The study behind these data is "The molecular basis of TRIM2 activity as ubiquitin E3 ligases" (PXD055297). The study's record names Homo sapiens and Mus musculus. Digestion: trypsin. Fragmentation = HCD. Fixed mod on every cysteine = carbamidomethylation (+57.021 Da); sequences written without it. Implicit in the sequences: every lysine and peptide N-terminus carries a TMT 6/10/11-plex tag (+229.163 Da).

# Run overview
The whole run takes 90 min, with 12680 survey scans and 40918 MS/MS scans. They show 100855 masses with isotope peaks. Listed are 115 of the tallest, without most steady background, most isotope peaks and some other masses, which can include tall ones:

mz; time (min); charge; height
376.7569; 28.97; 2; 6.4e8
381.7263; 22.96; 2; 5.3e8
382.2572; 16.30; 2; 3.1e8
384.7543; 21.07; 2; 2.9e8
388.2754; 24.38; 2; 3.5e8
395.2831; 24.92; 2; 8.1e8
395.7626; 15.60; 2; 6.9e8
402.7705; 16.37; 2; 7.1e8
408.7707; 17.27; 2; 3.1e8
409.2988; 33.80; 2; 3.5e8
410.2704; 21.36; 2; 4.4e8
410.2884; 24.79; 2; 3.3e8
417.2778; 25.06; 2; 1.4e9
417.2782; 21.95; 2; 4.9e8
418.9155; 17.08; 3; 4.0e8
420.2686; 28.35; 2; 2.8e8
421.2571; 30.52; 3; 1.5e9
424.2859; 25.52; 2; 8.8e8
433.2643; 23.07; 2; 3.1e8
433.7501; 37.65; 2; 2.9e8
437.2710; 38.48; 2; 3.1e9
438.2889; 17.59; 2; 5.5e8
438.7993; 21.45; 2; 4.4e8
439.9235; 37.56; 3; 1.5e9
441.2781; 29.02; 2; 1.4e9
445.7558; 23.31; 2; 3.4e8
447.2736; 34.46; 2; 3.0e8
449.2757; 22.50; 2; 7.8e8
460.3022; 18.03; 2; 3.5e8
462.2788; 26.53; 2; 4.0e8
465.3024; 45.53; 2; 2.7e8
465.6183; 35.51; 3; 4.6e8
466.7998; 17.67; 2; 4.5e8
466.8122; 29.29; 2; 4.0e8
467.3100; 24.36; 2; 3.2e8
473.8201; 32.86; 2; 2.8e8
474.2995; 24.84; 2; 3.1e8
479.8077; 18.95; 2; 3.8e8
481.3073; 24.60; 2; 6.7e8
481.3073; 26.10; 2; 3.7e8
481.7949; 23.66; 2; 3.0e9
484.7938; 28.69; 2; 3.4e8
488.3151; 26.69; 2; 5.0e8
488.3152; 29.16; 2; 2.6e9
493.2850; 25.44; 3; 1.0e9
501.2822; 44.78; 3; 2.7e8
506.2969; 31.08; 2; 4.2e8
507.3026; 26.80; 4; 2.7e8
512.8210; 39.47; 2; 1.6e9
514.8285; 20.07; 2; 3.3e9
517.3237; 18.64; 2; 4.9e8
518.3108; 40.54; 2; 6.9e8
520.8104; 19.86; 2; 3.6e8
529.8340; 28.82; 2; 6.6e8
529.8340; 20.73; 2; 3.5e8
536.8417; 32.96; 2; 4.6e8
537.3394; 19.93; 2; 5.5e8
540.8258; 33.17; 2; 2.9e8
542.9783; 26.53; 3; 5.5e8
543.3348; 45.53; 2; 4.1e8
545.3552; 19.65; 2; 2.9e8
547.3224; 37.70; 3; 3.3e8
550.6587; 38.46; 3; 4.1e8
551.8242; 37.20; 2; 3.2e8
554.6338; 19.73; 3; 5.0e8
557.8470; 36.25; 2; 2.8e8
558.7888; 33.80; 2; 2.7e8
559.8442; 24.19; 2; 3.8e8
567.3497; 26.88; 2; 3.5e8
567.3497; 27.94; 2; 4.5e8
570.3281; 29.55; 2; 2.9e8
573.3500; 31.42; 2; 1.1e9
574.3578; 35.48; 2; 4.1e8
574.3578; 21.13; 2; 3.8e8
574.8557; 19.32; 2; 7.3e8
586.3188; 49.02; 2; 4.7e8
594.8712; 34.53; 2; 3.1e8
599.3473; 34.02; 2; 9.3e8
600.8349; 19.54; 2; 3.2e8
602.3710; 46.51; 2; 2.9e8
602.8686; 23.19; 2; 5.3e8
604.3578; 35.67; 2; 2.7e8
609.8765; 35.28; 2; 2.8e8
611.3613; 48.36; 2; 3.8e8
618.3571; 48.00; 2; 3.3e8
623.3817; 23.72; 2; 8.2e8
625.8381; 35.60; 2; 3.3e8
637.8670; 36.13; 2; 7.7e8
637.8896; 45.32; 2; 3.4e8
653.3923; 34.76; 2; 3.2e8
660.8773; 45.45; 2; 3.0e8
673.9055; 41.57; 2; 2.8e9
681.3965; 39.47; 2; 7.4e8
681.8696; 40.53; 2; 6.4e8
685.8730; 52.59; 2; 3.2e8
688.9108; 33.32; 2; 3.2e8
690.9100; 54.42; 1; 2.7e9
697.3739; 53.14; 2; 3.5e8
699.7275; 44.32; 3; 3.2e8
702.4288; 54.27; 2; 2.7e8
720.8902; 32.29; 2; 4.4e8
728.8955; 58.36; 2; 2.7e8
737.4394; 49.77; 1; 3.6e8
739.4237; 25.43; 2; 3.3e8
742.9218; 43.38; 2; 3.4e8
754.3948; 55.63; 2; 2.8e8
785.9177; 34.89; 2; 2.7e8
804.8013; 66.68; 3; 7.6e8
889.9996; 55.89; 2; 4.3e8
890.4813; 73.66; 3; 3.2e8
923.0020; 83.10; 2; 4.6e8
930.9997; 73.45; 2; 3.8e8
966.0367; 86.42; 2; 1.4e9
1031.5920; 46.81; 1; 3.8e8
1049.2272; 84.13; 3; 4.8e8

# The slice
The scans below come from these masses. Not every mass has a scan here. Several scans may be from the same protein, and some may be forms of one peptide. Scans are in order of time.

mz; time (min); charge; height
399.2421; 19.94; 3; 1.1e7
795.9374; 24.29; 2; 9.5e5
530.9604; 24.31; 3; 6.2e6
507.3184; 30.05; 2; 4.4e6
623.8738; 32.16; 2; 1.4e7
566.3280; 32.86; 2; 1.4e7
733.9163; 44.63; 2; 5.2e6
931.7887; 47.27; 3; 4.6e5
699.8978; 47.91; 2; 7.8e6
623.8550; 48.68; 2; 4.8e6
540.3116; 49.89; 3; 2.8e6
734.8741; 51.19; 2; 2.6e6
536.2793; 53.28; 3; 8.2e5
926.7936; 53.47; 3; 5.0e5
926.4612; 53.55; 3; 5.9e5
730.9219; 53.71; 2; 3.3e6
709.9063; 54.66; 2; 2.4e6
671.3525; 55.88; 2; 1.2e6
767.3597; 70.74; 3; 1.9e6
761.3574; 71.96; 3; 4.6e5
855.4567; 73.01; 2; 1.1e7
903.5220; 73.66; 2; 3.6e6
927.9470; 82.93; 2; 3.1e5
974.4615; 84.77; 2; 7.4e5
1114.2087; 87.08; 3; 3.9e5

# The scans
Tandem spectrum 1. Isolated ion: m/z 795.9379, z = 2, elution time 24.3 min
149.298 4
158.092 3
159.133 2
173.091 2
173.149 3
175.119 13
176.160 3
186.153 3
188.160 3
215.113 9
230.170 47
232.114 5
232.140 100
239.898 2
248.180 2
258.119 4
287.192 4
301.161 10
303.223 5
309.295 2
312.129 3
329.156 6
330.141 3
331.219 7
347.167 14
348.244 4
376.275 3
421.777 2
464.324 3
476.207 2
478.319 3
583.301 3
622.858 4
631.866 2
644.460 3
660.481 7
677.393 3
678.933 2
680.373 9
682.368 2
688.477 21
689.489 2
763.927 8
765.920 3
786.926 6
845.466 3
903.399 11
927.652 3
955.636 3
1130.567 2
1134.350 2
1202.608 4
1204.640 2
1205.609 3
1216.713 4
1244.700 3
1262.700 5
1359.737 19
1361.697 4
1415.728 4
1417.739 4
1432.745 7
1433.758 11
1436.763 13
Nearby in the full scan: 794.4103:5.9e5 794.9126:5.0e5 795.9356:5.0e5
Peak annotations:
m/z 175.119: y1+
m/z 232.140: y2+
m/z 347.167: y3+
m/z 476.207: y4+
m/z 903.399: y8+
m/z 331.219: b1+
m/z 688.477: b2+
m/z 955.636: b5+
m/z 478.319: b5++
m/z 1244.700: b7+
m/z 622.858: b7++
m/z 1359.737: b8+
m/z 680.373: b8++
m/z 158.092: y1-NH3+
m/z 215.113: y2-NH3+
m/z 329.156: y3-H2O+
m/z 330.141: y3-NH3+
m/z 303.223: a1+
m/z 660.481: a2+
m/z 1216.713: a7+
m/z 786.926: precursor-H2O++
m/z 230.170: cleaved tag
What it could be:
#1 TKPGICEN(+0.98)GR: near certain, 99%
Protein: Fibrillin-2 (Fbn2, Q61555) (or a close relative)

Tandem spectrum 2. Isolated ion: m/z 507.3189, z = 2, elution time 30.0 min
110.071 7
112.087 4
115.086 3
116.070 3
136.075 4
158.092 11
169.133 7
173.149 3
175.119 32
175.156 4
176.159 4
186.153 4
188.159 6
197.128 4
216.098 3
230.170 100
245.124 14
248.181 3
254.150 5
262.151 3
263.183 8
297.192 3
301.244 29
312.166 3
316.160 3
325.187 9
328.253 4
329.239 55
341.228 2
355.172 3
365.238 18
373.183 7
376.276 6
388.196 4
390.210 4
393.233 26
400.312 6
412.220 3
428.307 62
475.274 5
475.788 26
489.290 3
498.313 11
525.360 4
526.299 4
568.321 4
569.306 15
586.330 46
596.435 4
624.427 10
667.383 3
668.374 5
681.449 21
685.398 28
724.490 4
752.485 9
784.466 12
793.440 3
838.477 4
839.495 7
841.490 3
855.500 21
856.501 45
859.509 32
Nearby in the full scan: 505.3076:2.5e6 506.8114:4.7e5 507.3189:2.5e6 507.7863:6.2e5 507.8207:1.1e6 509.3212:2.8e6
Peak annotations:
m/z 175.119: y1+
m/z 262.151: y2+
m/z 390.210: y4+
m/z 586.330: y6+
m/z 685.398: y7+
m/z 329.239: b1+
m/z 428.307: b2+
m/z 525.360: b3+
m/z 624.427: b4+
m/z 681.449: b5+
m/z 752.485: b6+
m/z 158.092: y1-NH3+
m/z 245.124: y2-NH3+
m/z 316.160: y3-NH3+
m/z 373.183: y4-NH3+
m/z 568.321: y6-H2O+
m/z 569.306: y6-NH3+
m/z 667.383: y7-H2O+
m/z 668.374: y7-NH3+
m/z 301.244: a1+
m/z 400.312: a2+
m/z 596.435: a4+
m/z 724.490: a6+
m/z 498.313: precursor-H2O++
m/z 169.133: int VP-CO
m/z 197.128: int VP
m/z 216.098: int GAS
m/z 254.150: int PVG
m/z 325.187: int PVGA
m/z 412.220: int PVGAS
m/z 112.087: R-NH3 immonium
m/z 230.170: cleaved tag
What it could be:
#1 VVPVGASR: near certain, 99%
Protein: Suppressor of SWI4 1 homolog (Ppan, Q91YU8)

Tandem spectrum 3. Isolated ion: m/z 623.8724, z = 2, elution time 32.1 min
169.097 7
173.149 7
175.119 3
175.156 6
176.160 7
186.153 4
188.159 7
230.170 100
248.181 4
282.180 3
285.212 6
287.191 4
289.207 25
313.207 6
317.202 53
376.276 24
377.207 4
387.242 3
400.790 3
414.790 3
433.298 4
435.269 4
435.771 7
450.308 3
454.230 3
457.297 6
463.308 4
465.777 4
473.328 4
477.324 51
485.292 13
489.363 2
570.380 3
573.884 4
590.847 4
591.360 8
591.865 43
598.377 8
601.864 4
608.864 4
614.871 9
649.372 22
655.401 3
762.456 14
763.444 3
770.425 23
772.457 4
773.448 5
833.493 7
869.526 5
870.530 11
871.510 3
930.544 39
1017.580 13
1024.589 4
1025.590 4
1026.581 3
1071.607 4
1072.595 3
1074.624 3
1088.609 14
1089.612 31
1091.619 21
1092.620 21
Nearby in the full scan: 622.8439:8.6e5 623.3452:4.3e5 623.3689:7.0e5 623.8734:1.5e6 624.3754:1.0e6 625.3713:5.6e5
Peak annotations:
m/z 376.276: y1+
m/z 477.324: y2+
m/z 649.372: y4+
m/z 762.456: y5+
m/z 833.493: y6+
m/z 930.544: y7+
m/z 465.777: y7++
m/z 317.202: b1+
m/z 485.292: b3+
m/z 598.377: b4+
m/z 655.401: b5+
m/z 770.425: b6+
m/z 289.207: a1+
m/z 457.297: a3+
m/z 570.380: a4+
m/z 614.871: precursor-H2O++
m/z 169.097: int PA
m/z 282.180: int PAL
m/z 454.230: int PALGD
m/z 230.170: cleaved tag
What it could be:
#1 SPALGDTK: near certain, 99%
Protein: DNA mismatch repair protein Msh6 (Msh6, P54276)

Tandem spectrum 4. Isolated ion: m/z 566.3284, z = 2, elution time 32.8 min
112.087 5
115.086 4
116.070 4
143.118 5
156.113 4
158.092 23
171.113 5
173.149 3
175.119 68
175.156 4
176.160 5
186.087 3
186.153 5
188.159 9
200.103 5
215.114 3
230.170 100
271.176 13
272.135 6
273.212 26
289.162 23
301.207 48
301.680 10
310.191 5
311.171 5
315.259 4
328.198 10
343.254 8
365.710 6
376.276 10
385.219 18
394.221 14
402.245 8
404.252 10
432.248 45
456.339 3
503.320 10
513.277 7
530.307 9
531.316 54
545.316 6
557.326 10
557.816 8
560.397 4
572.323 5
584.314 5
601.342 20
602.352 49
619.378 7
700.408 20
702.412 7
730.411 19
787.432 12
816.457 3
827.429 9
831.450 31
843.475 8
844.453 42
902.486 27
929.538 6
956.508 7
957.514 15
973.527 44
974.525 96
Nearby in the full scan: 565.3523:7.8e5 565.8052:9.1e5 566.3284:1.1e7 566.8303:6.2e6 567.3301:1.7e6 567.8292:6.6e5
Peak annotations:
m/z 175.119: y1+
m/z 402.245: y4+
m/z 530.307: y5+
m/z 601.342: y6+
m/z 700.408: y7+
m/z 831.450: y8+
m/z 301.207: b1+
m/z 432.248: b2+
m/z 531.316: b3+
m/z 602.352: b4+
m/z 730.411: b5+
m/z 787.432: b6+
m/z 844.453: b7+
m/z 158.092: y1-NH3+
m/z 271.176: y2-NH3+
m/z 328.198: y3-NH3+
m/z 385.219: y4-NH3+
m/z 513.277: y5-NH3+
m/z 584.314: y6-NH3+
m/z 827.429: b7-NH3+
m/z 273.212: a1+
m/z 404.252: a2+
m/z 503.320: a3+
m/z 702.412: a5+
m/z 816.457: a7+
m/z 557.326: precursor-H2O++
m/z 557.816: precursor-NH3++
m/z 143.118: int VA-CO
m/z 171.113: int VA
m/z 186.087: int QG
m/z 200.103: int AQ
m/z 112.087: R-NH3 immonium
m/z 230.170: cleaved tag
What it could be:
#1 AMVAQGGLR: near certain, 99%
Protein: DNA mismatch repair protein Msh6 (Msh6, P54276)

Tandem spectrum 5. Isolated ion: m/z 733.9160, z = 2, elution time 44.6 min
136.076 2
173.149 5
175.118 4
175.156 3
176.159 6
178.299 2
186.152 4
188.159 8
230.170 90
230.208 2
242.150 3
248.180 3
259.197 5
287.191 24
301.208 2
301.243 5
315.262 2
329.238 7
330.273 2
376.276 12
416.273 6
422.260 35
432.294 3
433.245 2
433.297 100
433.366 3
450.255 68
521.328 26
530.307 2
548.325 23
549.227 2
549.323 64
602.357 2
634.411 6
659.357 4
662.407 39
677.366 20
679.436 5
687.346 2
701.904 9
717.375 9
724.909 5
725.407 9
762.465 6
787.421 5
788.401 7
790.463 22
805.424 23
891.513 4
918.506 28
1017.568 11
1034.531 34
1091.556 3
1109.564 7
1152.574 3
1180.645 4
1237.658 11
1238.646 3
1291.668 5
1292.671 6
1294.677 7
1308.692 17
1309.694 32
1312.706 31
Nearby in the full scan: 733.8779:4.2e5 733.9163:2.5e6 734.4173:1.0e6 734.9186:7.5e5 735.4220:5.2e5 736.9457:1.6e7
Peak annotations:
m/z 376.276: y1+
m/z 433.297: y2+
m/z 548.325: y3+
m/z 677.366: y4+
m/z 805.424: y5+
m/z 918.506: y6+
m/z 1017.568: y7+
m/z 1180.645: y8+
m/z 287.191: b1+
m/z 450.255: b2+
m/z 549.323: b3+
m/z 662.407: b4+
m/z 790.463: b5+
m/z 1034.531: b7+
m/z 1091.556: b8+
m/z 416.273: y2-NH3+
m/z 659.357: y4-H2O+
m/z 787.421: y5-H2O+
m/z 788.401: y5-NH3+
m/z 259.197: a1+
m/z 422.260: a2+
m/z 521.328: a3+
m/z 634.411: a4+
m/z 762.465: a5+
m/z 724.909: precursor-H2O++
m/z 725.407: precursor-NH3++
m/z 242.150: int LQ
m/z 136.076: Y immonium
m/z 230.170: cleaved tag
What it could be:
#1 GYVLQEDGK: near certain, 99%
Protein: Fibrillin-2 (Fbn2, Q61555)

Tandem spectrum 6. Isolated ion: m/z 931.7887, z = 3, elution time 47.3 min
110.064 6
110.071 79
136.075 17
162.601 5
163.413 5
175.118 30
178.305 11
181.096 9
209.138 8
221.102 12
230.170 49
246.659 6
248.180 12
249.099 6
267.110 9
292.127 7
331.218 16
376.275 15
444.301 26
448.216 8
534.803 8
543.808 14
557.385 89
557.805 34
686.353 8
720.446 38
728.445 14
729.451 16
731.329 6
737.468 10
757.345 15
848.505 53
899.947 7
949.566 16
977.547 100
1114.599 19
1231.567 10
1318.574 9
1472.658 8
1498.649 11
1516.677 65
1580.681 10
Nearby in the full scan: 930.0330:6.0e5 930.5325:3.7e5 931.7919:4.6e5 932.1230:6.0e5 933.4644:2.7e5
Peak annotations:
m/z 175.118: y1+
m/z 448.216: y4+
m/z 1580.681: y16+
m/z 331.218: b1+
m/z 444.301: b2+
m/z 557.385: b3+
m/z 720.446: b4+
m/z 848.505: b5+
m/z 977.547: b6+
m/z 1114.599: b7+
m/z 557.805: b7++
m/z 757.345: y7-CH4SO+
m/z 1318.574: y14-CH4SO+
m/z 1516.677: y16-CH4SO+
m/z 249.099: int EH-H2O
m/z 267.110: int EH
m/z 292.127: int YQ
m/z 110.071: H immonium
m/z 136.075: Y immonium
m/z 230.170: cleaved tag
What it could be:
#1 TLLYQEHVPTSSASAGTPM(+15.99)EASDR: very likely, 90%
Protein: Serine/threonine-protein kinase WNK2 (Wnk2, Q3UH66)

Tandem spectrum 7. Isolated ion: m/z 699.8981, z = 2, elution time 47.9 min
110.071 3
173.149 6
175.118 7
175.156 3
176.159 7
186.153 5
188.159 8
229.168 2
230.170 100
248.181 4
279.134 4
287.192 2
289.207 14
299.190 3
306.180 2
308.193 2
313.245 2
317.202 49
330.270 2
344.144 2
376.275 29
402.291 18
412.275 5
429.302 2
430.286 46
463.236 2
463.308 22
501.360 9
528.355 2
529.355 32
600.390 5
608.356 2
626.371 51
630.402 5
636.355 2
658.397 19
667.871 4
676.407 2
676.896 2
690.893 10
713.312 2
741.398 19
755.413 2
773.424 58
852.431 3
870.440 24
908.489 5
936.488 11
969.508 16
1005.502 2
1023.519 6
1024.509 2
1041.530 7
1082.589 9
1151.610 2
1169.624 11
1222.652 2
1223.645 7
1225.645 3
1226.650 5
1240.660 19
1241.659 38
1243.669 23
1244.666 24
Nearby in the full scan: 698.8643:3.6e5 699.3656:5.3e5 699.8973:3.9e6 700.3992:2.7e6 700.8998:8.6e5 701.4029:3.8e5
Peak annotations:
m/z 376.275: y1+
m/z 463.308: y2+
m/z 626.371: y3+
m/z 741.398: y4+
m/z 870.440: y5+
m/z 969.508: y6+
m/z 1082.589: y7+
m/z 317.202: b1+
m/z 430.286: b2+
m/z 529.355: b3+
m/z 658.397: b4+
m/z 773.424: b5+
m/z 936.488: b6+
m/z 1023.519: b7+
m/z 608.356: y3-H2O+
m/z 852.431: y5-H2O+
m/z 412.275: b2-H2O+
m/z 755.413: b5-H2O+
m/z 1005.502: b7-H2O+
m/z 289.207: a1+
m/z 402.291: a2+
m/z 501.360: a3+
m/z 630.402: a4+
m/z 908.489: a6+
m/z 690.893: precursor-H2O++
m/z 344.144: int VED
m/z 230.170: cleaved tag
What it could be:
#1 SLVEDYSK: near certain, 99%
Protein: DNA mismatch repair protein Msh6 (Msh6, P54276)

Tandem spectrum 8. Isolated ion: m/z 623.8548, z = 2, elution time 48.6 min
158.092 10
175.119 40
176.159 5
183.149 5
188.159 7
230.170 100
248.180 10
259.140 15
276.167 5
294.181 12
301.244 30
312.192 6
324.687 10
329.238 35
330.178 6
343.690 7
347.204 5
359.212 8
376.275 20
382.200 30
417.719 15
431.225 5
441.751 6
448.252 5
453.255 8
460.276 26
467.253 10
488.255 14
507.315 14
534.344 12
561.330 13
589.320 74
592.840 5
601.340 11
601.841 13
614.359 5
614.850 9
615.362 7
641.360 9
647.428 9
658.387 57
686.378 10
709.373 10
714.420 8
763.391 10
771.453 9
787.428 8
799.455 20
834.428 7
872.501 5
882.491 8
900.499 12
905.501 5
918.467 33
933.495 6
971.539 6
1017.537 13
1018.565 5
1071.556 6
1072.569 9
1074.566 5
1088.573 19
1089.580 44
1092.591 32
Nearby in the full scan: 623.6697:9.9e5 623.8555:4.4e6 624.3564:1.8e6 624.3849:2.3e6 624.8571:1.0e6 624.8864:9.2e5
Peak annotations:
m/z 175.119: y1+
m/z 276.167: y2+
m/z 347.204: y3+
m/z 448.252: y4+
m/z 561.330: y5+
m/z 658.387: y6+
m/z 787.428: y7+
m/z 918.467: y8+
m/z 329.238: b1+
m/z 460.276: b2+
m/z 589.320: b3+
m/z 686.378: b4+
m/z 799.455: b5+
m/z 900.499: b6+
m/z 971.539: b7+
m/z 158.092: y1-NH3+
m/z 259.140: y2-NH3+
m/z 330.178: y3-NH3+
m/z 431.225: y4-NH3+
m/z 641.360: y6-NH3+
m/z 882.491: b6-H2O+
m/z 301.244: a1+
m/z 614.850: precursor-H2O++
m/z 294.181: int PLT-H2O
m/z 312.192: int PLT
m/z 230.170: cleaved tag
What it could be:
#1 VMEPLTATR: near certain, 99%
Protein: Suppressor of SWI4 1 homolog (Ppan, Q91YU8)

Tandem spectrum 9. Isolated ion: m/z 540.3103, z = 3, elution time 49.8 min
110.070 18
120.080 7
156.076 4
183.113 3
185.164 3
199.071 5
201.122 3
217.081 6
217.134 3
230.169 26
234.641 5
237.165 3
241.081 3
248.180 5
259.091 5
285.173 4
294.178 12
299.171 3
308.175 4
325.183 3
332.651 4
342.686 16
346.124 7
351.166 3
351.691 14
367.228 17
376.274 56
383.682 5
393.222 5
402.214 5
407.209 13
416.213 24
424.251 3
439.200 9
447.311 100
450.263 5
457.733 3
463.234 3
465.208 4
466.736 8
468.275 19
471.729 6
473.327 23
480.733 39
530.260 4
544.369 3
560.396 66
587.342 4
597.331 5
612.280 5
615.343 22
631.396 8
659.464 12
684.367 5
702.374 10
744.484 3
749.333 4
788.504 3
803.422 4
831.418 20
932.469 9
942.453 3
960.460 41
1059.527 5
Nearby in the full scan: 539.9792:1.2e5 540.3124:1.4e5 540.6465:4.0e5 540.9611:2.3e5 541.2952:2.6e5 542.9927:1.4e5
Peak annotations:
m/z 376.274: y1+
m/z 447.311: y2+
m/z 560.396: y3+
m/z 659.464: y4+
m/z 788.504: y5+
m/z 367.228: b1+
m/z 468.275: b2+
m/z 234.641: b2++
m/z 615.343: b3+
m/z 308.175: b3++
m/z 702.374: b4+
m/z 351.691: b4++
m/z 831.418: b5+
m/z 416.213: b5++
m/z 960.460: b6+
m/z 480.733: b6++
m/z 1059.527: b7+
m/z 450.263: b2-H2O+
m/z 597.331: b3-H2O+
m/z 299.171: b3-H2O++
m/z 684.367: b4-H2O+
m/z 342.686: b4-H2O++
m/z 407.209: b5-H2O++
m/z 942.453: b6-H2O+
m/z 471.729: b6-H2O++
m/z 803.422: a5+
m/z 932.469: a6+
m/z 199.071: int SE-H2O
m/z 217.081: int SE
m/z 241.081: int EE-H2O
m/z 259.091: int EE
m/z 346.124: int SEE
m/z 110.070: H immonium
m/z 120.080: F immonium
m/z 230.169: cleaved tag
What it could be:
#1 HTFSEEVLAK: near certain, 99%
Protein: Pentatricopeptide repeat-containing protein 2, mitochondrial (Ptcd2, Q8R3K3)

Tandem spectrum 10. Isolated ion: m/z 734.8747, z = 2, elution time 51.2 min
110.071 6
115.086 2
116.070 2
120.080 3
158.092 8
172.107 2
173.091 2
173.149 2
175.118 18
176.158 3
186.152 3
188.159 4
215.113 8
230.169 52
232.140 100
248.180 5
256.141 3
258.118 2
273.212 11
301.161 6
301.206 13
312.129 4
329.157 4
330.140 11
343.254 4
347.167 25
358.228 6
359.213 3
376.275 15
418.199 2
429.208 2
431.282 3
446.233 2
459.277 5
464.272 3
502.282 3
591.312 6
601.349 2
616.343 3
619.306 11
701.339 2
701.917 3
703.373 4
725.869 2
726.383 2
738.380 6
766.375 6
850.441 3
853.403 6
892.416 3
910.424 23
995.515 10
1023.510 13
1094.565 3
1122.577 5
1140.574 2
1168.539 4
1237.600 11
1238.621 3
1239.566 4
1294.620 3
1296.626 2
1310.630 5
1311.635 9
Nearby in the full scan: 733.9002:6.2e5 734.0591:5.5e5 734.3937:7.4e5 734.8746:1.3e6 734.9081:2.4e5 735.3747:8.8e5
Peak annotations:
m/z 175.118: y1+
m/z 232.140: y2+
m/z 347.167: y3+
m/z 446.233: y4+
m/z 616.343: y6+
m/z 703.373: y7+
m/z 850.441: y8+
m/z 1168.539: y11+
m/z 301.206: b1+
m/z 358.228: b2+
m/z 459.277: b3+
m/z 619.306: b4+
m/z 766.375: b5+
m/z 853.403: b6+
m/z 910.424: b7+
m/z 1023.510: b8+
m/z 1122.577: b9+
m/z 1237.600: b10+
m/z 1294.620: b11+
m/z 158.092: y1-NH3+
m/z 215.113: y2-NH3+
m/z 329.157: y3-H2O+
m/z 330.140: y3-NH3+
m/z 429.208: y4-NH3+
m/z 892.416: b7-H2O+
m/z 273.212: a1+
m/z 431.282: a3+
m/z 591.312: a4+
m/z 738.380: a5+
m/z 995.515: a8+
m/z 725.869: precursor-H2O++
m/z 120.080: F immonium
m/z 230.169: cleaved tag
What it could be:
#1 AGTCFSGLVN(+0.98)GR: near certain, 99%
Protein: Fibrillin-2 (Fbn2, Q61555)

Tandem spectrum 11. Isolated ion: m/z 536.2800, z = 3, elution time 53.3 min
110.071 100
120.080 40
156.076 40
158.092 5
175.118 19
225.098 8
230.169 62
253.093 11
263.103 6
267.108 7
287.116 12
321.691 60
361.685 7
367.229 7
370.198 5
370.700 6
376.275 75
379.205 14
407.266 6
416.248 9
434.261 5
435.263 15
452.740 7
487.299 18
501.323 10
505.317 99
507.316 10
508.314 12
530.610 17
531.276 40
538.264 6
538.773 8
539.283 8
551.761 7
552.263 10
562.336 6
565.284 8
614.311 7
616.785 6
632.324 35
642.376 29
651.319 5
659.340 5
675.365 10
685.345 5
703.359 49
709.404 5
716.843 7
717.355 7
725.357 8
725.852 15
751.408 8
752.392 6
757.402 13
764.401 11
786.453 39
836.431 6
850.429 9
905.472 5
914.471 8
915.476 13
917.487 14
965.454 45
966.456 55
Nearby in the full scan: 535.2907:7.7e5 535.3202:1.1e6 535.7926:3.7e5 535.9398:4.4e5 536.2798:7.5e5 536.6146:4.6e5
Peak annotations:
m/z 376.275: y1+
m/z 505.317: y2+
m/z 642.376: y3+
m/z 321.691: y3++
m/z 757.402: y4+
m/z 379.205: y4++
m/z 452.740: y5++
m/z 416.248: b1+
m/z 531.276: b2+
m/z 632.324: b3+
m/z 703.359: b4+
m/z 850.429: b5+
m/z 965.454: b6+
m/z 551.761: b7++
m/z 370.198: y4-H2O++
m/z 614.311: b3-H2O+
m/z 685.345: b4-H2O+
m/z 675.365: a4+
m/z 225.098: int DH-CO
m/z 253.093: int DH
m/z 263.103: int FD
m/z 267.108: int HE
m/z 110.071: H immonium
m/z 120.080: F immonium
m/z 230.169: cleaved tag
m/z 966.456: b6+ iso1
What it could be:
#1 WDTAFDHEK: near certain, 99%
Protein: DNA mismatch repair protein Msh6 (Msh6, P54276)

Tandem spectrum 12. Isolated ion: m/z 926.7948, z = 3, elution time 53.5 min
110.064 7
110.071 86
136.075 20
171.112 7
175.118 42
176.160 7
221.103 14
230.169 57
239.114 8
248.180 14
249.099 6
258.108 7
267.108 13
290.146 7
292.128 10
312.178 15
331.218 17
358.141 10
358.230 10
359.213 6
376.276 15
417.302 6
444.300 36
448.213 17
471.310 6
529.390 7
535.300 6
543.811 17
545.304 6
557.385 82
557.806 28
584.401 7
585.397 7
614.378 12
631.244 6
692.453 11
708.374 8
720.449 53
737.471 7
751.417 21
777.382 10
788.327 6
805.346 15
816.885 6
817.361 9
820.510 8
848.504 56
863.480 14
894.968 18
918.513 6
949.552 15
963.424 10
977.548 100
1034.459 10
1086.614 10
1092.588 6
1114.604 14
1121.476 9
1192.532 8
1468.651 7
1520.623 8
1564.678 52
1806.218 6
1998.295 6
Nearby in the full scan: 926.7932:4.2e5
Peak annotations:
m/z 175.118: y1+
m/z 290.146: y2+
m/z 448.213: y4+
m/z 805.346: y7+
m/z 963.424: y9+
m/z 1034.459: y10+
m/z 1121.476: y11+
m/z 1192.532: y12+
m/z 1564.678: y16+
m/z 331.218: b1+
m/z 444.300: b2+
m/z 557.385: b3+
m/z 720.449: b4+
m/z 848.504: b5+
m/z 977.548: b6+
m/z 1114.604: b7+
m/z 557.806: b7++
m/z 788.327: y7-NH3+
m/z 529.390: a3+
m/z 692.453: a4+
m/z 820.510: a5+
m/z 949.552: a6+
m/z 1086.614: a7+
m/z 239.114: int EH-CO
m/z 249.099: int EH-H2O
m/z 258.108: int QE
m/z 267.108: int EH
m/z 292.128: int YQ
m/z 358.141: int PME
m/z 110.071: H immonium
m/z 136.075: Y immonium
m/z 230.169: cleaved tag
What it could be:
#1 TLLYQEHVPTSSASAGTPMEASDR via the M+1 peak: near certain, 99%
Protein: Serine/threonine-protein kinase WNK2 (Wnk2, Q3UH66)

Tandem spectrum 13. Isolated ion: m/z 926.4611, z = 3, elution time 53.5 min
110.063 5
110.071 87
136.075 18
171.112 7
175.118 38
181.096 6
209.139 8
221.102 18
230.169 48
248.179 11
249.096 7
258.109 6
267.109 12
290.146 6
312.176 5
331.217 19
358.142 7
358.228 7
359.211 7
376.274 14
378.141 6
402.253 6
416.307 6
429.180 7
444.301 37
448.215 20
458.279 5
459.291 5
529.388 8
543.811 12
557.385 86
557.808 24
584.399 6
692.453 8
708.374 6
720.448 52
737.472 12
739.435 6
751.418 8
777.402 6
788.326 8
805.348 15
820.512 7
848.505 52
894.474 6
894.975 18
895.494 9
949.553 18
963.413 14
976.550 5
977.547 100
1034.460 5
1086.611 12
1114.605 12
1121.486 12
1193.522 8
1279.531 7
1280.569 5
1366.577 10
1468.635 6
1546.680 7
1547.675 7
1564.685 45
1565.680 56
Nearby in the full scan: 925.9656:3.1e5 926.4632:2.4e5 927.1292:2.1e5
Relative to scan 6, the neutral mass is about 15.98 Da lighter. Shared peaks include that scan's b3+, b4+, b5+, b6+, b7+, b7++, y1+ and y4+. Shifted by that mass: that scan's y16+ to 1564.685.
Peak annotations:
m/z 175.118: y1+
m/z 290.146: y2+
m/z 448.215: y4+
m/z 805.348: y7+
m/z 963.413: y9+
m/z 1034.460: y10+
m/z 1121.486: y11+
m/z 1366.577: y14+
m/z 1564.685: y16+
m/z 331.217: b1+
m/z 444.301: b2+
m/z 557.385: b3+
m/z 720.448: b4+
m/z 848.505: b5+
m/z 977.547: b6+
m/z 1114.605: b7+
m/z 557.808: b7++
m/z 788.326: y7-NH3+
m/z 1546.680: y16-H2O+
m/z 416.307: a2+
m/z 529.388: a3+
m/z 692.453: a4+
m/z 820.512: a5+
m/z 949.553: a6+
m/z 1086.611: a7+
m/z 249.096: int EH-H2O
m/z 258.109: int QE
m/z 267.109: int EH
m/z 358.142: int PME
m/z 429.180: int PMEA
m/z 110.071: H immonium
m/z 136.075: Y immonium
m/z 230.169: cleaved tag
m/z 1547.675: y16-H2O+ iso1
m/z 1565.680: y16+ iso1
What it could be:
#1 TLLYQEHVPTSSASAGTPMEASDR: near certain, 99%
Protein: Serine/threonine-protein kinase WNK2 (Wnk2, Q3UH66)

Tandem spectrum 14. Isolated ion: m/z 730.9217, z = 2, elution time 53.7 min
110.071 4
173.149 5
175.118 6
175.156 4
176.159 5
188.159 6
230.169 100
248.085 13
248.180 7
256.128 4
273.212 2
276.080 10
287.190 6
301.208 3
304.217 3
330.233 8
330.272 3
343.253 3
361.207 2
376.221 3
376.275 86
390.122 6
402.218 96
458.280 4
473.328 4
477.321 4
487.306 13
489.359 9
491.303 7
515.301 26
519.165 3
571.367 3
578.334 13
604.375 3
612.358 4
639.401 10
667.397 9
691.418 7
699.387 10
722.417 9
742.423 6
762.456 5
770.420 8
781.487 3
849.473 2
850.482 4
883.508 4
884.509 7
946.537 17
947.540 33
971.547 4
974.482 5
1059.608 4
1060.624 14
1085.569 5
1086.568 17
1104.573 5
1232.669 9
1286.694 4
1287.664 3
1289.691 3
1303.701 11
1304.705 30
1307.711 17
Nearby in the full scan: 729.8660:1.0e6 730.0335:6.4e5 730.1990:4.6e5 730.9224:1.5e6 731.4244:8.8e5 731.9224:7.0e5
Peak annotations:
m/z 376.275: y1+
m/z 491.303: y2+
m/z 578.334: y3+
m/z 691.418: y4+
m/z 762.456: y5+
m/z 946.537: y7+
m/z 287.190: b1+
m/z 402.218: b2+
m/z 515.301: b3+
m/z 612.358: b4+
m/z 699.387: b5+
m/z 770.420: b6+
m/z 883.508: b7+
m/z 1085.569: b9+
m/z 487.306: a3+
m/z 742.423: a6+
m/z 256.128: int PSA
m/z 230.169: cleaved tag
What it could be:
#1 GDLPSALSDK: near certain, 99%
Protein: Serine/threonine-protein kinase WNK2 (Wnk2, Q3UH66)

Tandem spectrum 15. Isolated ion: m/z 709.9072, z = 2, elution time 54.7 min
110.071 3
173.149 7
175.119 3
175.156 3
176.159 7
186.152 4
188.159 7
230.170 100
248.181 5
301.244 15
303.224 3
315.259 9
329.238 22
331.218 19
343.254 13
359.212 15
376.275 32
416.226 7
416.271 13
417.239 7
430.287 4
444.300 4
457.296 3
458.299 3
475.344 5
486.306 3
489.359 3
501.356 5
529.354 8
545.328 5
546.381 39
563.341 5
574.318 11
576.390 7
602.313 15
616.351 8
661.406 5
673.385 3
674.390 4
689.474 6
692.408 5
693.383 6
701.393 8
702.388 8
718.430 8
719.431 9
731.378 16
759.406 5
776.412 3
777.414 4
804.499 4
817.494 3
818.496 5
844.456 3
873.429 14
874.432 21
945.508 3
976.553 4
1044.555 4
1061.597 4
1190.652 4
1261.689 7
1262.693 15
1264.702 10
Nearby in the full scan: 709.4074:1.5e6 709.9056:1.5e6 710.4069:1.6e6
Peak annotations:
m/z 376.275: y1+
m/z 489.359: y2+
m/z 546.381: y3+
m/z 661.406: y4+
m/z 718.430: y5+
m/z 817.494: y6+
m/z 359.212: b1+
m/z 602.313: b3+
m/z 873.429: b6+
m/z 529.354: y3-NH3+
m/z 331.218: a1+
m/z 574.318: a3+
m/z 230.170: cleaved tag
What it could be:
#1 EGWVGN(+0.98)GIK: near certain, 99%
Protein: Fibrillin-2 (Fbn2, Q61555)

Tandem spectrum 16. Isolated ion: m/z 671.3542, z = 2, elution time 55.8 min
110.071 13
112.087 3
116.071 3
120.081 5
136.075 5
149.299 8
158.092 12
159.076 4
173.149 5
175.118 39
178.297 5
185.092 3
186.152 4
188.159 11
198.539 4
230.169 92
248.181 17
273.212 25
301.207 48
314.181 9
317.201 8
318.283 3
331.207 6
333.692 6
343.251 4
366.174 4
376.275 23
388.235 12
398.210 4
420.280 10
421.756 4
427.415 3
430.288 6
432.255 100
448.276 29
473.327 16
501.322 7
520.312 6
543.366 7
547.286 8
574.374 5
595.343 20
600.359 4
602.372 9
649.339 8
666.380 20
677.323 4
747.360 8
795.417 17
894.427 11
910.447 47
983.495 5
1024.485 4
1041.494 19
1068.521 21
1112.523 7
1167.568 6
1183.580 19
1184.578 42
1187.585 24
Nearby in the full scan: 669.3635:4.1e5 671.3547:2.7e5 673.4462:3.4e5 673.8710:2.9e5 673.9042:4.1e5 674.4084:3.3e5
Peak annotations:
m/z 175.118: y1+
m/z 331.207: y3+
m/z 432.255: y4+
m/z 547.286: y5+
m/z 747.360: y7+
m/z 894.427: y8+
m/z 1041.494: y9+
m/z 301.207: b1+
m/z 448.276: b2+
m/z 595.343: b3+
m/z 666.380: b4+
m/z 795.417: b5+
m/z 910.447: b6+
m/z 1068.521: b8+
m/z 1167.568: b9+
m/z 158.092: y1-NH3+
m/z 314.181: y3-NH3+
m/z 273.212: a1+
m/z 420.280: a2+
m/z 159.076: int TG
m/z 112.087: R-NH3 immonium
m/z 120.081: F immonium
m/z 230.169: cleaved tag
What it could be:
#1 AFFAEDTGVR: near certain, 99%
Protein: Serine/threonine-protein kinase WNK2 (Wnk2, Q3UH66)

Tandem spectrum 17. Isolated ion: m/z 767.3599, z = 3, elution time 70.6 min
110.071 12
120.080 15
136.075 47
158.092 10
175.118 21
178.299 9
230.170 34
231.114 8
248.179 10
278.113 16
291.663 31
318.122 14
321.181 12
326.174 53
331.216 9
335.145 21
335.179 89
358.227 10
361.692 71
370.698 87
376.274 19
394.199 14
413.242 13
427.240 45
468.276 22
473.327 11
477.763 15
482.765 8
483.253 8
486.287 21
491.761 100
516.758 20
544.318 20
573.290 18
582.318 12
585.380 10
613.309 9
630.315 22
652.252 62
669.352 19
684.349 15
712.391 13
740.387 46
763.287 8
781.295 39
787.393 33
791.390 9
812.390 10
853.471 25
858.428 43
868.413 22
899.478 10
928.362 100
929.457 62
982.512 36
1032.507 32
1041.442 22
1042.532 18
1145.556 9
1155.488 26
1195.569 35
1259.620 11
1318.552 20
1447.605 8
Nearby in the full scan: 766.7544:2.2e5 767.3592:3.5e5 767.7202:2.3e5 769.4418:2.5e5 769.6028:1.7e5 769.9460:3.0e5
Peak annotations:
m/z 175.118: y1+
m/z 335.145: y2+
m/z 652.252: y5+
m/z 781.295: y6+
m/z 928.362: y7+
m/z 1041.442: y8+
m/z 1155.488: y9+
m/z 1318.552: y10+
m/z 1447.605: y11+
m/z 331.216: b1+
m/z 468.276: b2+
m/z 582.318: b3+
m/z 291.663: b3++
m/z 669.352: b4+
m/z 335.179: b4++
m/z 740.387: b5+
m/z 370.698: b5++
m/z 853.471: b6+
m/z 427.240: b6++
m/z 982.512: b7+
m/z 491.761: b7++
m/z 573.290: b8++
m/z 1259.620: b9+
m/z 630.315: b9++
m/z 158.092: y1-NH3+
m/z 318.122: y2-NH3+
m/z 763.287: y6-H2O+
m/z 326.174: b4-H2O++
m/z 361.692: b5-H2O++
m/z 712.391: a5+
m/z 278.113: int YN
m/z 110.071: H immonium
m/z 120.080: F immonium
m/z 136.075: Y immonium
m/z 230.170: cleaved tag
What it could be:
#1 THNSALEYNIFEGMECR: near certain, 99%
Protein: Dihydropyrimidinase-related protein 2 (Dpysl2, O08553)

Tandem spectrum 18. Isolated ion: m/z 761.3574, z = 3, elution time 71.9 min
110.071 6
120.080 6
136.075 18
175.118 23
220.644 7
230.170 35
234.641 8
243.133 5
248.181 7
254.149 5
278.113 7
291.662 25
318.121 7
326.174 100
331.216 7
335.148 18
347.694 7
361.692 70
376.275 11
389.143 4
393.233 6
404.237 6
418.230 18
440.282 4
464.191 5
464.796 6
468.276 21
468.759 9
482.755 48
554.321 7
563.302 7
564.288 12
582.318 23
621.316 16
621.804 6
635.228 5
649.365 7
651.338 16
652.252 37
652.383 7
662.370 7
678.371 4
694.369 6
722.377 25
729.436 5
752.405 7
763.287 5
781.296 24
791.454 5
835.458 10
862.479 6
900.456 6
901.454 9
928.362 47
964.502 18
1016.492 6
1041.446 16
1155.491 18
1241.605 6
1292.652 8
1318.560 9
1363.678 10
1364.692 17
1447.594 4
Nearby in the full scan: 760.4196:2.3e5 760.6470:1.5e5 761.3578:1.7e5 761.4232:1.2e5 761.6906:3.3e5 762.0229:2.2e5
Against scan 17, the neutral mass is about 18.01 Da lighter. Recurring here: scan 17's y2+, y5+, y6+, y7+, y8+, y9+, y10+ and y11+. Shifted by that mass, divided by the ion's charge: that scan's b4+ to 651.338, b4++ to 326.174, b5+ to 722.377, b5++ to 361.692, b6+ to 835.458.
Peak annotations:
m/z 175.118: y1+
m/z 335.148: y2+
m/z 464.191: y3+
m/z 652.252: y5+
m/z 781.296: y6+
m/z 928.362: y7+
m/z 1041.446: y8+
m/z 1155.491: y9+
m/z 1318.560: y10+
m/z 1447.594: y11+
m/z 331.216: b1+
m/z 468.276: b2+
m/z 234.641: b2++
m/z 582.318: b3+
m/z 291.662: b3++
m/z 651.338: b4+
m/z 326.174: b4++
m/z 722.377: b5+
m/z 361.692: b5++
m/z 835.458: b6+
m/z 418.230: b6++
m/z 964.502: b7+
m/z 482.755: b7++
m/z 564.288: b8++
m/z 1241.605: b9+
m/z 318.121: y2-NH3+
m/z 635.228: y5-NH3+
m/z 763.287: y6-H2O+
m/z 440.282: a2+
m/z 554.321: a3+
m/z 243.133: int LE
m/z 254.149: int S(-18.01)AL
m/z 278.113: int YN
m/z 110.071: H immonium
m/z 120.080: F immonium
m/z 136.075: Y immonium
m/z 230.170: cleaved tag
What it could be:
#1 THNS(-18.01)ALEYNIFEGMECR: very likely, 90%
Protein: Dihydropyrimidinase-related protein 2 (Dpysl2, O08553)

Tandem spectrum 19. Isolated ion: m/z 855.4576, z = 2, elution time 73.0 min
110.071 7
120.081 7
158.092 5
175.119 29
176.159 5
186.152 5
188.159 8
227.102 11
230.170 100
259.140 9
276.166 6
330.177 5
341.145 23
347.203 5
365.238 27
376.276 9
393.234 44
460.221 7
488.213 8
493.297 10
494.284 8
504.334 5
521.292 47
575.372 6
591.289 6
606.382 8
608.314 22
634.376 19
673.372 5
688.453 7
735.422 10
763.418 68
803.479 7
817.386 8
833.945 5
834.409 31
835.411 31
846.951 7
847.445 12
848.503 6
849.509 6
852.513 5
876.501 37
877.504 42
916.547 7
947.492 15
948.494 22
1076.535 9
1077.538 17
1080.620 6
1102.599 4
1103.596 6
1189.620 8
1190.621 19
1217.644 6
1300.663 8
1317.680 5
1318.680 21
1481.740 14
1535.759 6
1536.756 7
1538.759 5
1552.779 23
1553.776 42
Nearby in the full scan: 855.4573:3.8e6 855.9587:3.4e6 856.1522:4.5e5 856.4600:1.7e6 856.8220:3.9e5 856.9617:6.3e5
Peak annotations:
m/z 175.119: y1+
m/z 276.166: y2+
m/z 347.203: y3+
m/z 608.314: y5+
m/z 834.409: y7+
m/z 947.492: y8+
m/z 1076.535: y9+
m/z 1189.620: y10+
m/z 1317.680: y11+
m/z 393.234: b1+
m/z 521.292: b2+
m/z 634.376: b3+
m/z 763.418: b4+
m/z 876.501: b5+
m/z 1102.599: b7+
m/z 158.092: y1-NH3+
m/z 259.140: y2-NH3+
m/z 330.177: y3-NH3+
m/z 591.289: y5-NH3+
m/z 817.386: y7-NH3+
m/z 1300.663: y11-NH3+
m/z 365.238: a1+
m/z 493.297: a2+
m/z 606.382: a3+
m/z 735.422: a4+
m/z 848.503: a5+
m/z 227.102: int PE
m/z 341.145: int PEN
m/z 488.213: int PENF
m/z 120.081: F immonium
m/z 230.170: cleaved tag
m/z 835.411: y7+ iso1
What it could be:
#1 YQLEIPENFATR: near certain, 99%
Protein: DNA mismatch repair protein Msh6 (Msh6, P54276)

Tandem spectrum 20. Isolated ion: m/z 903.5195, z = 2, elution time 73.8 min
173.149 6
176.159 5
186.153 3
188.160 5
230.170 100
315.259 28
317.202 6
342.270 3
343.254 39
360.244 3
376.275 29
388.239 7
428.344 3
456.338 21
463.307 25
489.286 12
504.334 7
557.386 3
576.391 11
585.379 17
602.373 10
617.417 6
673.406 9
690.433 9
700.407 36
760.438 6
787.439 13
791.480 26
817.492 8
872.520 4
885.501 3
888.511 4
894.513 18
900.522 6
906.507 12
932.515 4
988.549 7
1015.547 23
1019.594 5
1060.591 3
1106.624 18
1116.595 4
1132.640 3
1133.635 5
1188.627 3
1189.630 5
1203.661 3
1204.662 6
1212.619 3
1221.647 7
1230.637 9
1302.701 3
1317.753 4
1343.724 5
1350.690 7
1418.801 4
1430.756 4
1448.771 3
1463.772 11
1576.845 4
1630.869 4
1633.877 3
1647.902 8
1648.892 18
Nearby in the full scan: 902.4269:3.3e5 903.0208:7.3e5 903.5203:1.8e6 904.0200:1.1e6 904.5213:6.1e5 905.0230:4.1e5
Peak annotations:
m/z 376.275: y1+
m/z 463.307: y2+
m/z 576.391: y3+
m/z 690.433: y4+
m/z 791.480: y5+
m/z 906.507: y6+
m/z 1019.594: y7+
m/z 1106.624: y8+
m/z 1221.647: y9+
m/z 1350.690: y10+
m/z 1463.772: y11+
m/z 343.254: b1+
m/z 456.338: b2+
m/z 585.379: b3+
m/z 700.407: b4+
m/z 787.439: b5+
m/z 900.522: b6+
m/z 1015.547: b7+
m/z 1116.595: b8+
m/z 1230.637: b9+
m/z 1343.724: b10+
m/z 1430.756: b11+
m/z 673.406: y4-NH3+
m/z 1212.619: b9-H2O+
m/z 315.259: a1+
m/z 428.344: a2+
m/z 557.386: a3+
m/z 894.513: precursor-H2O++
m/z 230.170: cleaved tag
What it could be:
#1 ILEDSLDTNLSK: near certain, 99%
Protein: Pentatricopeptide repeat-containing protein 2, mitochondrial (Ptcd2, Q8R3K3)
Likely also present: SATLASIDAELQK (2+, m/z 903.02): b2+ 388.239, b3+ 489.286, y2+ 504.334, b4+ 602.373, y3+ 617.417, b6+ 760.438, y5+ 817.492, b8+ 988.549, y8+ 1132.640, b10+ 1188.627

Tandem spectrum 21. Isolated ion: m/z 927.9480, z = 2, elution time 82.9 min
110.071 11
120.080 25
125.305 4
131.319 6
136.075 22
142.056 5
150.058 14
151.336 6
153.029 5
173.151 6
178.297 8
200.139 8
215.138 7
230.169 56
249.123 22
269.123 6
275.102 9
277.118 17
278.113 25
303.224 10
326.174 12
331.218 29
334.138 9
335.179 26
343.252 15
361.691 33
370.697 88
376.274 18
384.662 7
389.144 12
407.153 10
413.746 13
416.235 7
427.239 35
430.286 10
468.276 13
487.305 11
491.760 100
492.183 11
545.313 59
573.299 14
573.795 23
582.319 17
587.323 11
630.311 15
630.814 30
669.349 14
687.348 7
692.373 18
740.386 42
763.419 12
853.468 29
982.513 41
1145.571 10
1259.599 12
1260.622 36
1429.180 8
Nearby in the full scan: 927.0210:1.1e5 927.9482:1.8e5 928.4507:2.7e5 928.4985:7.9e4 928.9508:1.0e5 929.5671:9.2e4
Compared with scan 17, the neutral mass is about 445.18 Da lighter. Shared peaks include that scan's b3+, b4+, b5+, b6+, b7+, b7++, b8++ and b9++.
Peak annotations:
m/z 150.058: y1+
m/z 331.218: b1+
m/z 468.276: b2+
m/z 582.319: b3+
m/z 669.349: b4+
m/z 740.386: b5+
m/z 853.468: b6+
m/z 982.513: b7+
m/z 491.760: b7++
m/z 1145.571: b8+
m/z 573.299: b8++
m/z 630.311: b9++
m/z 303.224: a1+
m/z 334.138: int FEG
m/z 389.144: int EYN-H2O
m/z 407.153: int EYN
m/z 110.071: H immonium
m/z 120.080: F immonium
m/z 136.075: Y immonium
m/z 230.169: cleaved tag
What it could be:
#1 THNSALEYNIFEGM: near certain, 99%
Protein: Dihydropyrimidinase-related protein 2 (Dpysl2, O08553)

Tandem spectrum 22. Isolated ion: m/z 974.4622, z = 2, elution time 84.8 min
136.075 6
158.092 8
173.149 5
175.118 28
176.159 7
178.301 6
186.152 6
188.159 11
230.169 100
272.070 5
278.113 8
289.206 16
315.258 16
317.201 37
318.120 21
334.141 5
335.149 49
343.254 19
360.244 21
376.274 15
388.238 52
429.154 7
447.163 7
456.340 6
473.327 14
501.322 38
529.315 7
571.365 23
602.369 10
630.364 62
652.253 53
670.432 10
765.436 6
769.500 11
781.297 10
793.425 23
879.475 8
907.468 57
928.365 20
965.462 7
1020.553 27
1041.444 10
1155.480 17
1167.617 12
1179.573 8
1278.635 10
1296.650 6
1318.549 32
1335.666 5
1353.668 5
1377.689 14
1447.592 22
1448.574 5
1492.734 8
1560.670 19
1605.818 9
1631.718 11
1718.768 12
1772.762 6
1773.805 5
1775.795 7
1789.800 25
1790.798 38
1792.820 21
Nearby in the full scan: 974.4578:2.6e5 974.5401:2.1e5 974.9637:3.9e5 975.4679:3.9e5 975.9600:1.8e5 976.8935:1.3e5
Compared with scan 17, the neutral mass is about 352.15 Da lighter. Shared peaks include that scan's y2+, y5+, y6+, y7+, y8+, y9+, y10+ and y11+. Shifted by that mass: that scan's b4+ to 317.201 (b1+ here), b5+ to 388.238 (b2+ here), b6+ to 501.322 (b3+ here), b7+ to 630.364 (b4+ here), b9+ to 907.468 (b6+ here).
Peak annotations:
m/z 175.118: y1+
m/z 335.149: y2+
m/z 652.253: y5+
m/z 781.297: y6+
m/z 928.365: y7+
m/z 1041.444: y8+
m/z 1155.480: y9+
m/z 1318.549: y10+
m/z 1447.592: y11+
m/z 1560.670: y12+
m/z 1631.718: y13+
m/z 317.201: b1+
m/z 388.238: b2+
m/z 501.322: b3+
m/z 630.364: b4+
m/z 793.425: b5+
m/z 907.468: b6+
m/z 1020.553: b7+
m/z 1167.617: b8+
m/z 1773.805: b13+
m/z 158.092: y1-NH3+
m/z 318.120: y2-NH3+
m/z 447.163: y3-NH3+
m/z 1335.666: b10-H2O+
m/z 289.206: a1+
m/z 360.244: a2+
m/z 473.327: a3+
m/z 602.369: a4+
m/z 765.436: a5+
m/z 879.475: a6+
m/z 278.113: int YN
m/z 334.141: int FEG
m/z 136.075: Y immonium
m/z 230.169: cleaved tag
What it could be:
#1 SALEYNIFEGMECR: near certain, 99%
Protein: Dihydropyrimidinase-related protein 2 (Dpysl2, O08553)

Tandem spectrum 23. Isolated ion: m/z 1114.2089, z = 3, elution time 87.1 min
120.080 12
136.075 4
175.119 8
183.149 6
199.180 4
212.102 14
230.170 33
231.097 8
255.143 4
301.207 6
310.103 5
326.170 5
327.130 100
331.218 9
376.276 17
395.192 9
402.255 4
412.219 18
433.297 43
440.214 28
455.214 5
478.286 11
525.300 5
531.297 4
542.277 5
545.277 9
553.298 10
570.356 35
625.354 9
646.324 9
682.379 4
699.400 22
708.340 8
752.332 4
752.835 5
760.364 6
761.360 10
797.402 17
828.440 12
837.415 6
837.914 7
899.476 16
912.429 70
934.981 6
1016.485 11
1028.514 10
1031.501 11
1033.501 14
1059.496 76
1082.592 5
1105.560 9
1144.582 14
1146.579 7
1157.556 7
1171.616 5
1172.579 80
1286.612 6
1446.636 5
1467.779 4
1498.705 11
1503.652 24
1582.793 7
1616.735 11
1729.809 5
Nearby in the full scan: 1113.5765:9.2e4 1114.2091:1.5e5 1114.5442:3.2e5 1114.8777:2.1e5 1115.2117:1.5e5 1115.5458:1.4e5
Peak annotations:
m/z 376.276: y1+
m/z 433.297: y2+
m/z 570.356: y3+
m/z 699.400: y4+
m/z 828.440: y5+
m/z 899.476: y6+
m/z 1028.514: y7+
m/z 1157.556: y8+
m/z 1286.612: y9+
m/z 1446.636: y10+
m/z 1503.652: y11+
m/z 752.332: y11++
m/z 1616.735: y12+
m/z 1729.809: y13+
m/z 331.218: b1+
m/z 478.286: b2+
m/z 625.354: b3+
m/z 682.379: b4+
m/z 797.402: b5+
m/z 912.429: b6+
m/z 1059.496: b7+
m/z 1172.579: b8+
m/z 1498.705: b11+
m/z 1031.501: a7+
m/z 1144.582: a8+
m/z 212.102: int PN
m/z 327.130: int PND
m/z 440.214: int IPND
m/z 553.298: int PNDIL
m/z 120.080: F immonium
m/z 230.170: cleaved tag
m/z 752.835: y11++ iso1
What it could be:
#1 TFFGDDFIPNDILIGCEEEAEEHGK: near certain, 99%
Protein: DNA mismatch repair protein Msh6 (Msh6, P54276)

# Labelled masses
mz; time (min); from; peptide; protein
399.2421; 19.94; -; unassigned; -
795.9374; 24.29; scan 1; TKPGICEN(+0.98)GR; Fbn2 (or a close relative)
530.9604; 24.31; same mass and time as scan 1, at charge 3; TKPGICEN(+0.98)GR; Fbn2 (or a close relative)
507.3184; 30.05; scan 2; VVPVGASR; Ppan
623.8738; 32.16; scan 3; SPALGDTK; Msh6
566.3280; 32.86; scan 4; AMVAQGGLR; Msh6
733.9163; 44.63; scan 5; GYVLQEDGK; Fbn2
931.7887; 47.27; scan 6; TLLYQEHVPTSSASAGTPM(+15.99)EASDR; Wnk2
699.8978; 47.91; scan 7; SLVEDYSK; Msh6
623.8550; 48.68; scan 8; VMEPLTATR; Ppan
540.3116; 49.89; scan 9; HTFSEEVLAK; Ptcd2
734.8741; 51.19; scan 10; AGTCFSGLVN(+0.98)GR; Fbn2
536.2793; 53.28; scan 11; WDTAFDHEK; Msh6
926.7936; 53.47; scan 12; TLLYQEHVPTSSASAGTPMEASDR via the M+1 peak; Wnk2
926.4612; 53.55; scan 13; TLLYQEHVPTSSASAGTPMEASDR; Wnk2
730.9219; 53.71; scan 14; GDLPSALSDK; Wnk2
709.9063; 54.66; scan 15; EGWVGN(+0.98)GIK; Fbn2
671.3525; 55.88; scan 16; AFFAEDTGVR; Wnk2
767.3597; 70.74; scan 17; THNSALEYNIFEGMECR; Dpysl2
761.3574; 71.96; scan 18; THNS(-18.01)ALEYNIFEGMECR; Dpysl2
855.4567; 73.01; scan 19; YQLEIPENFATR; Msh6
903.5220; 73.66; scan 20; ILEDSLDTNLSK; Ptcd2
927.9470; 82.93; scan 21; THNSALEYNIFEGM; Dpysl2
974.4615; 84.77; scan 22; SALEYNIFEGMECR; Dpysl2
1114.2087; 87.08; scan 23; TFFGDDFIPNDILIGCEEEAEEHGK; Msh6

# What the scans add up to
- Scans 1, 5, 10 and 15: 4 peptides of Fibrillin-2 (Fbn2, Q61555). These scans cover residues 363-374, 1390-1398, 2337-2346 and 2513-2521 of its 2907 residues. 1 of the peptides could also come from a close relative.
- Scans 2 and 8: 2 peptides of Suppressor of SWI4 1 homolog (Ppan, Q91YU8). These scans cover residues 53-61 and 201-208 of its 470 residues.
- Scans 3, 4, 7, 11, 19 and 23: 6 peptides of DNA mismatch repair protein Msh6 (Msh6, P54276). These scans cover residues 14-21, 303-311, 909-917, 974-985, 1100-1124 and 1249-1256 of its 1358 residues.
- Scans 6, 12, 13, 14 and 16: 3 peptides of Serine/threonine-protein kinase WNK2 (Wnk2, Q3UH66). These scans cover residues 451-460, 1514-1537 and 1546-1555 of its 2149 residues.
- Scans 9 and 20: 2 peptides of Pentatricopeptide repeat-containing protein 2, mitochondrial (Ptcd2, Q8R3K3). These scans cover residues 285-296 and 301-310 of its 381 residues.
- Scans 17, 18, 21 and 22: 3 peptides of Dihydropyrimidinase-related protein 2 (Dpysl2, O08553). These scans cover residues 424-440 of its 572 residues.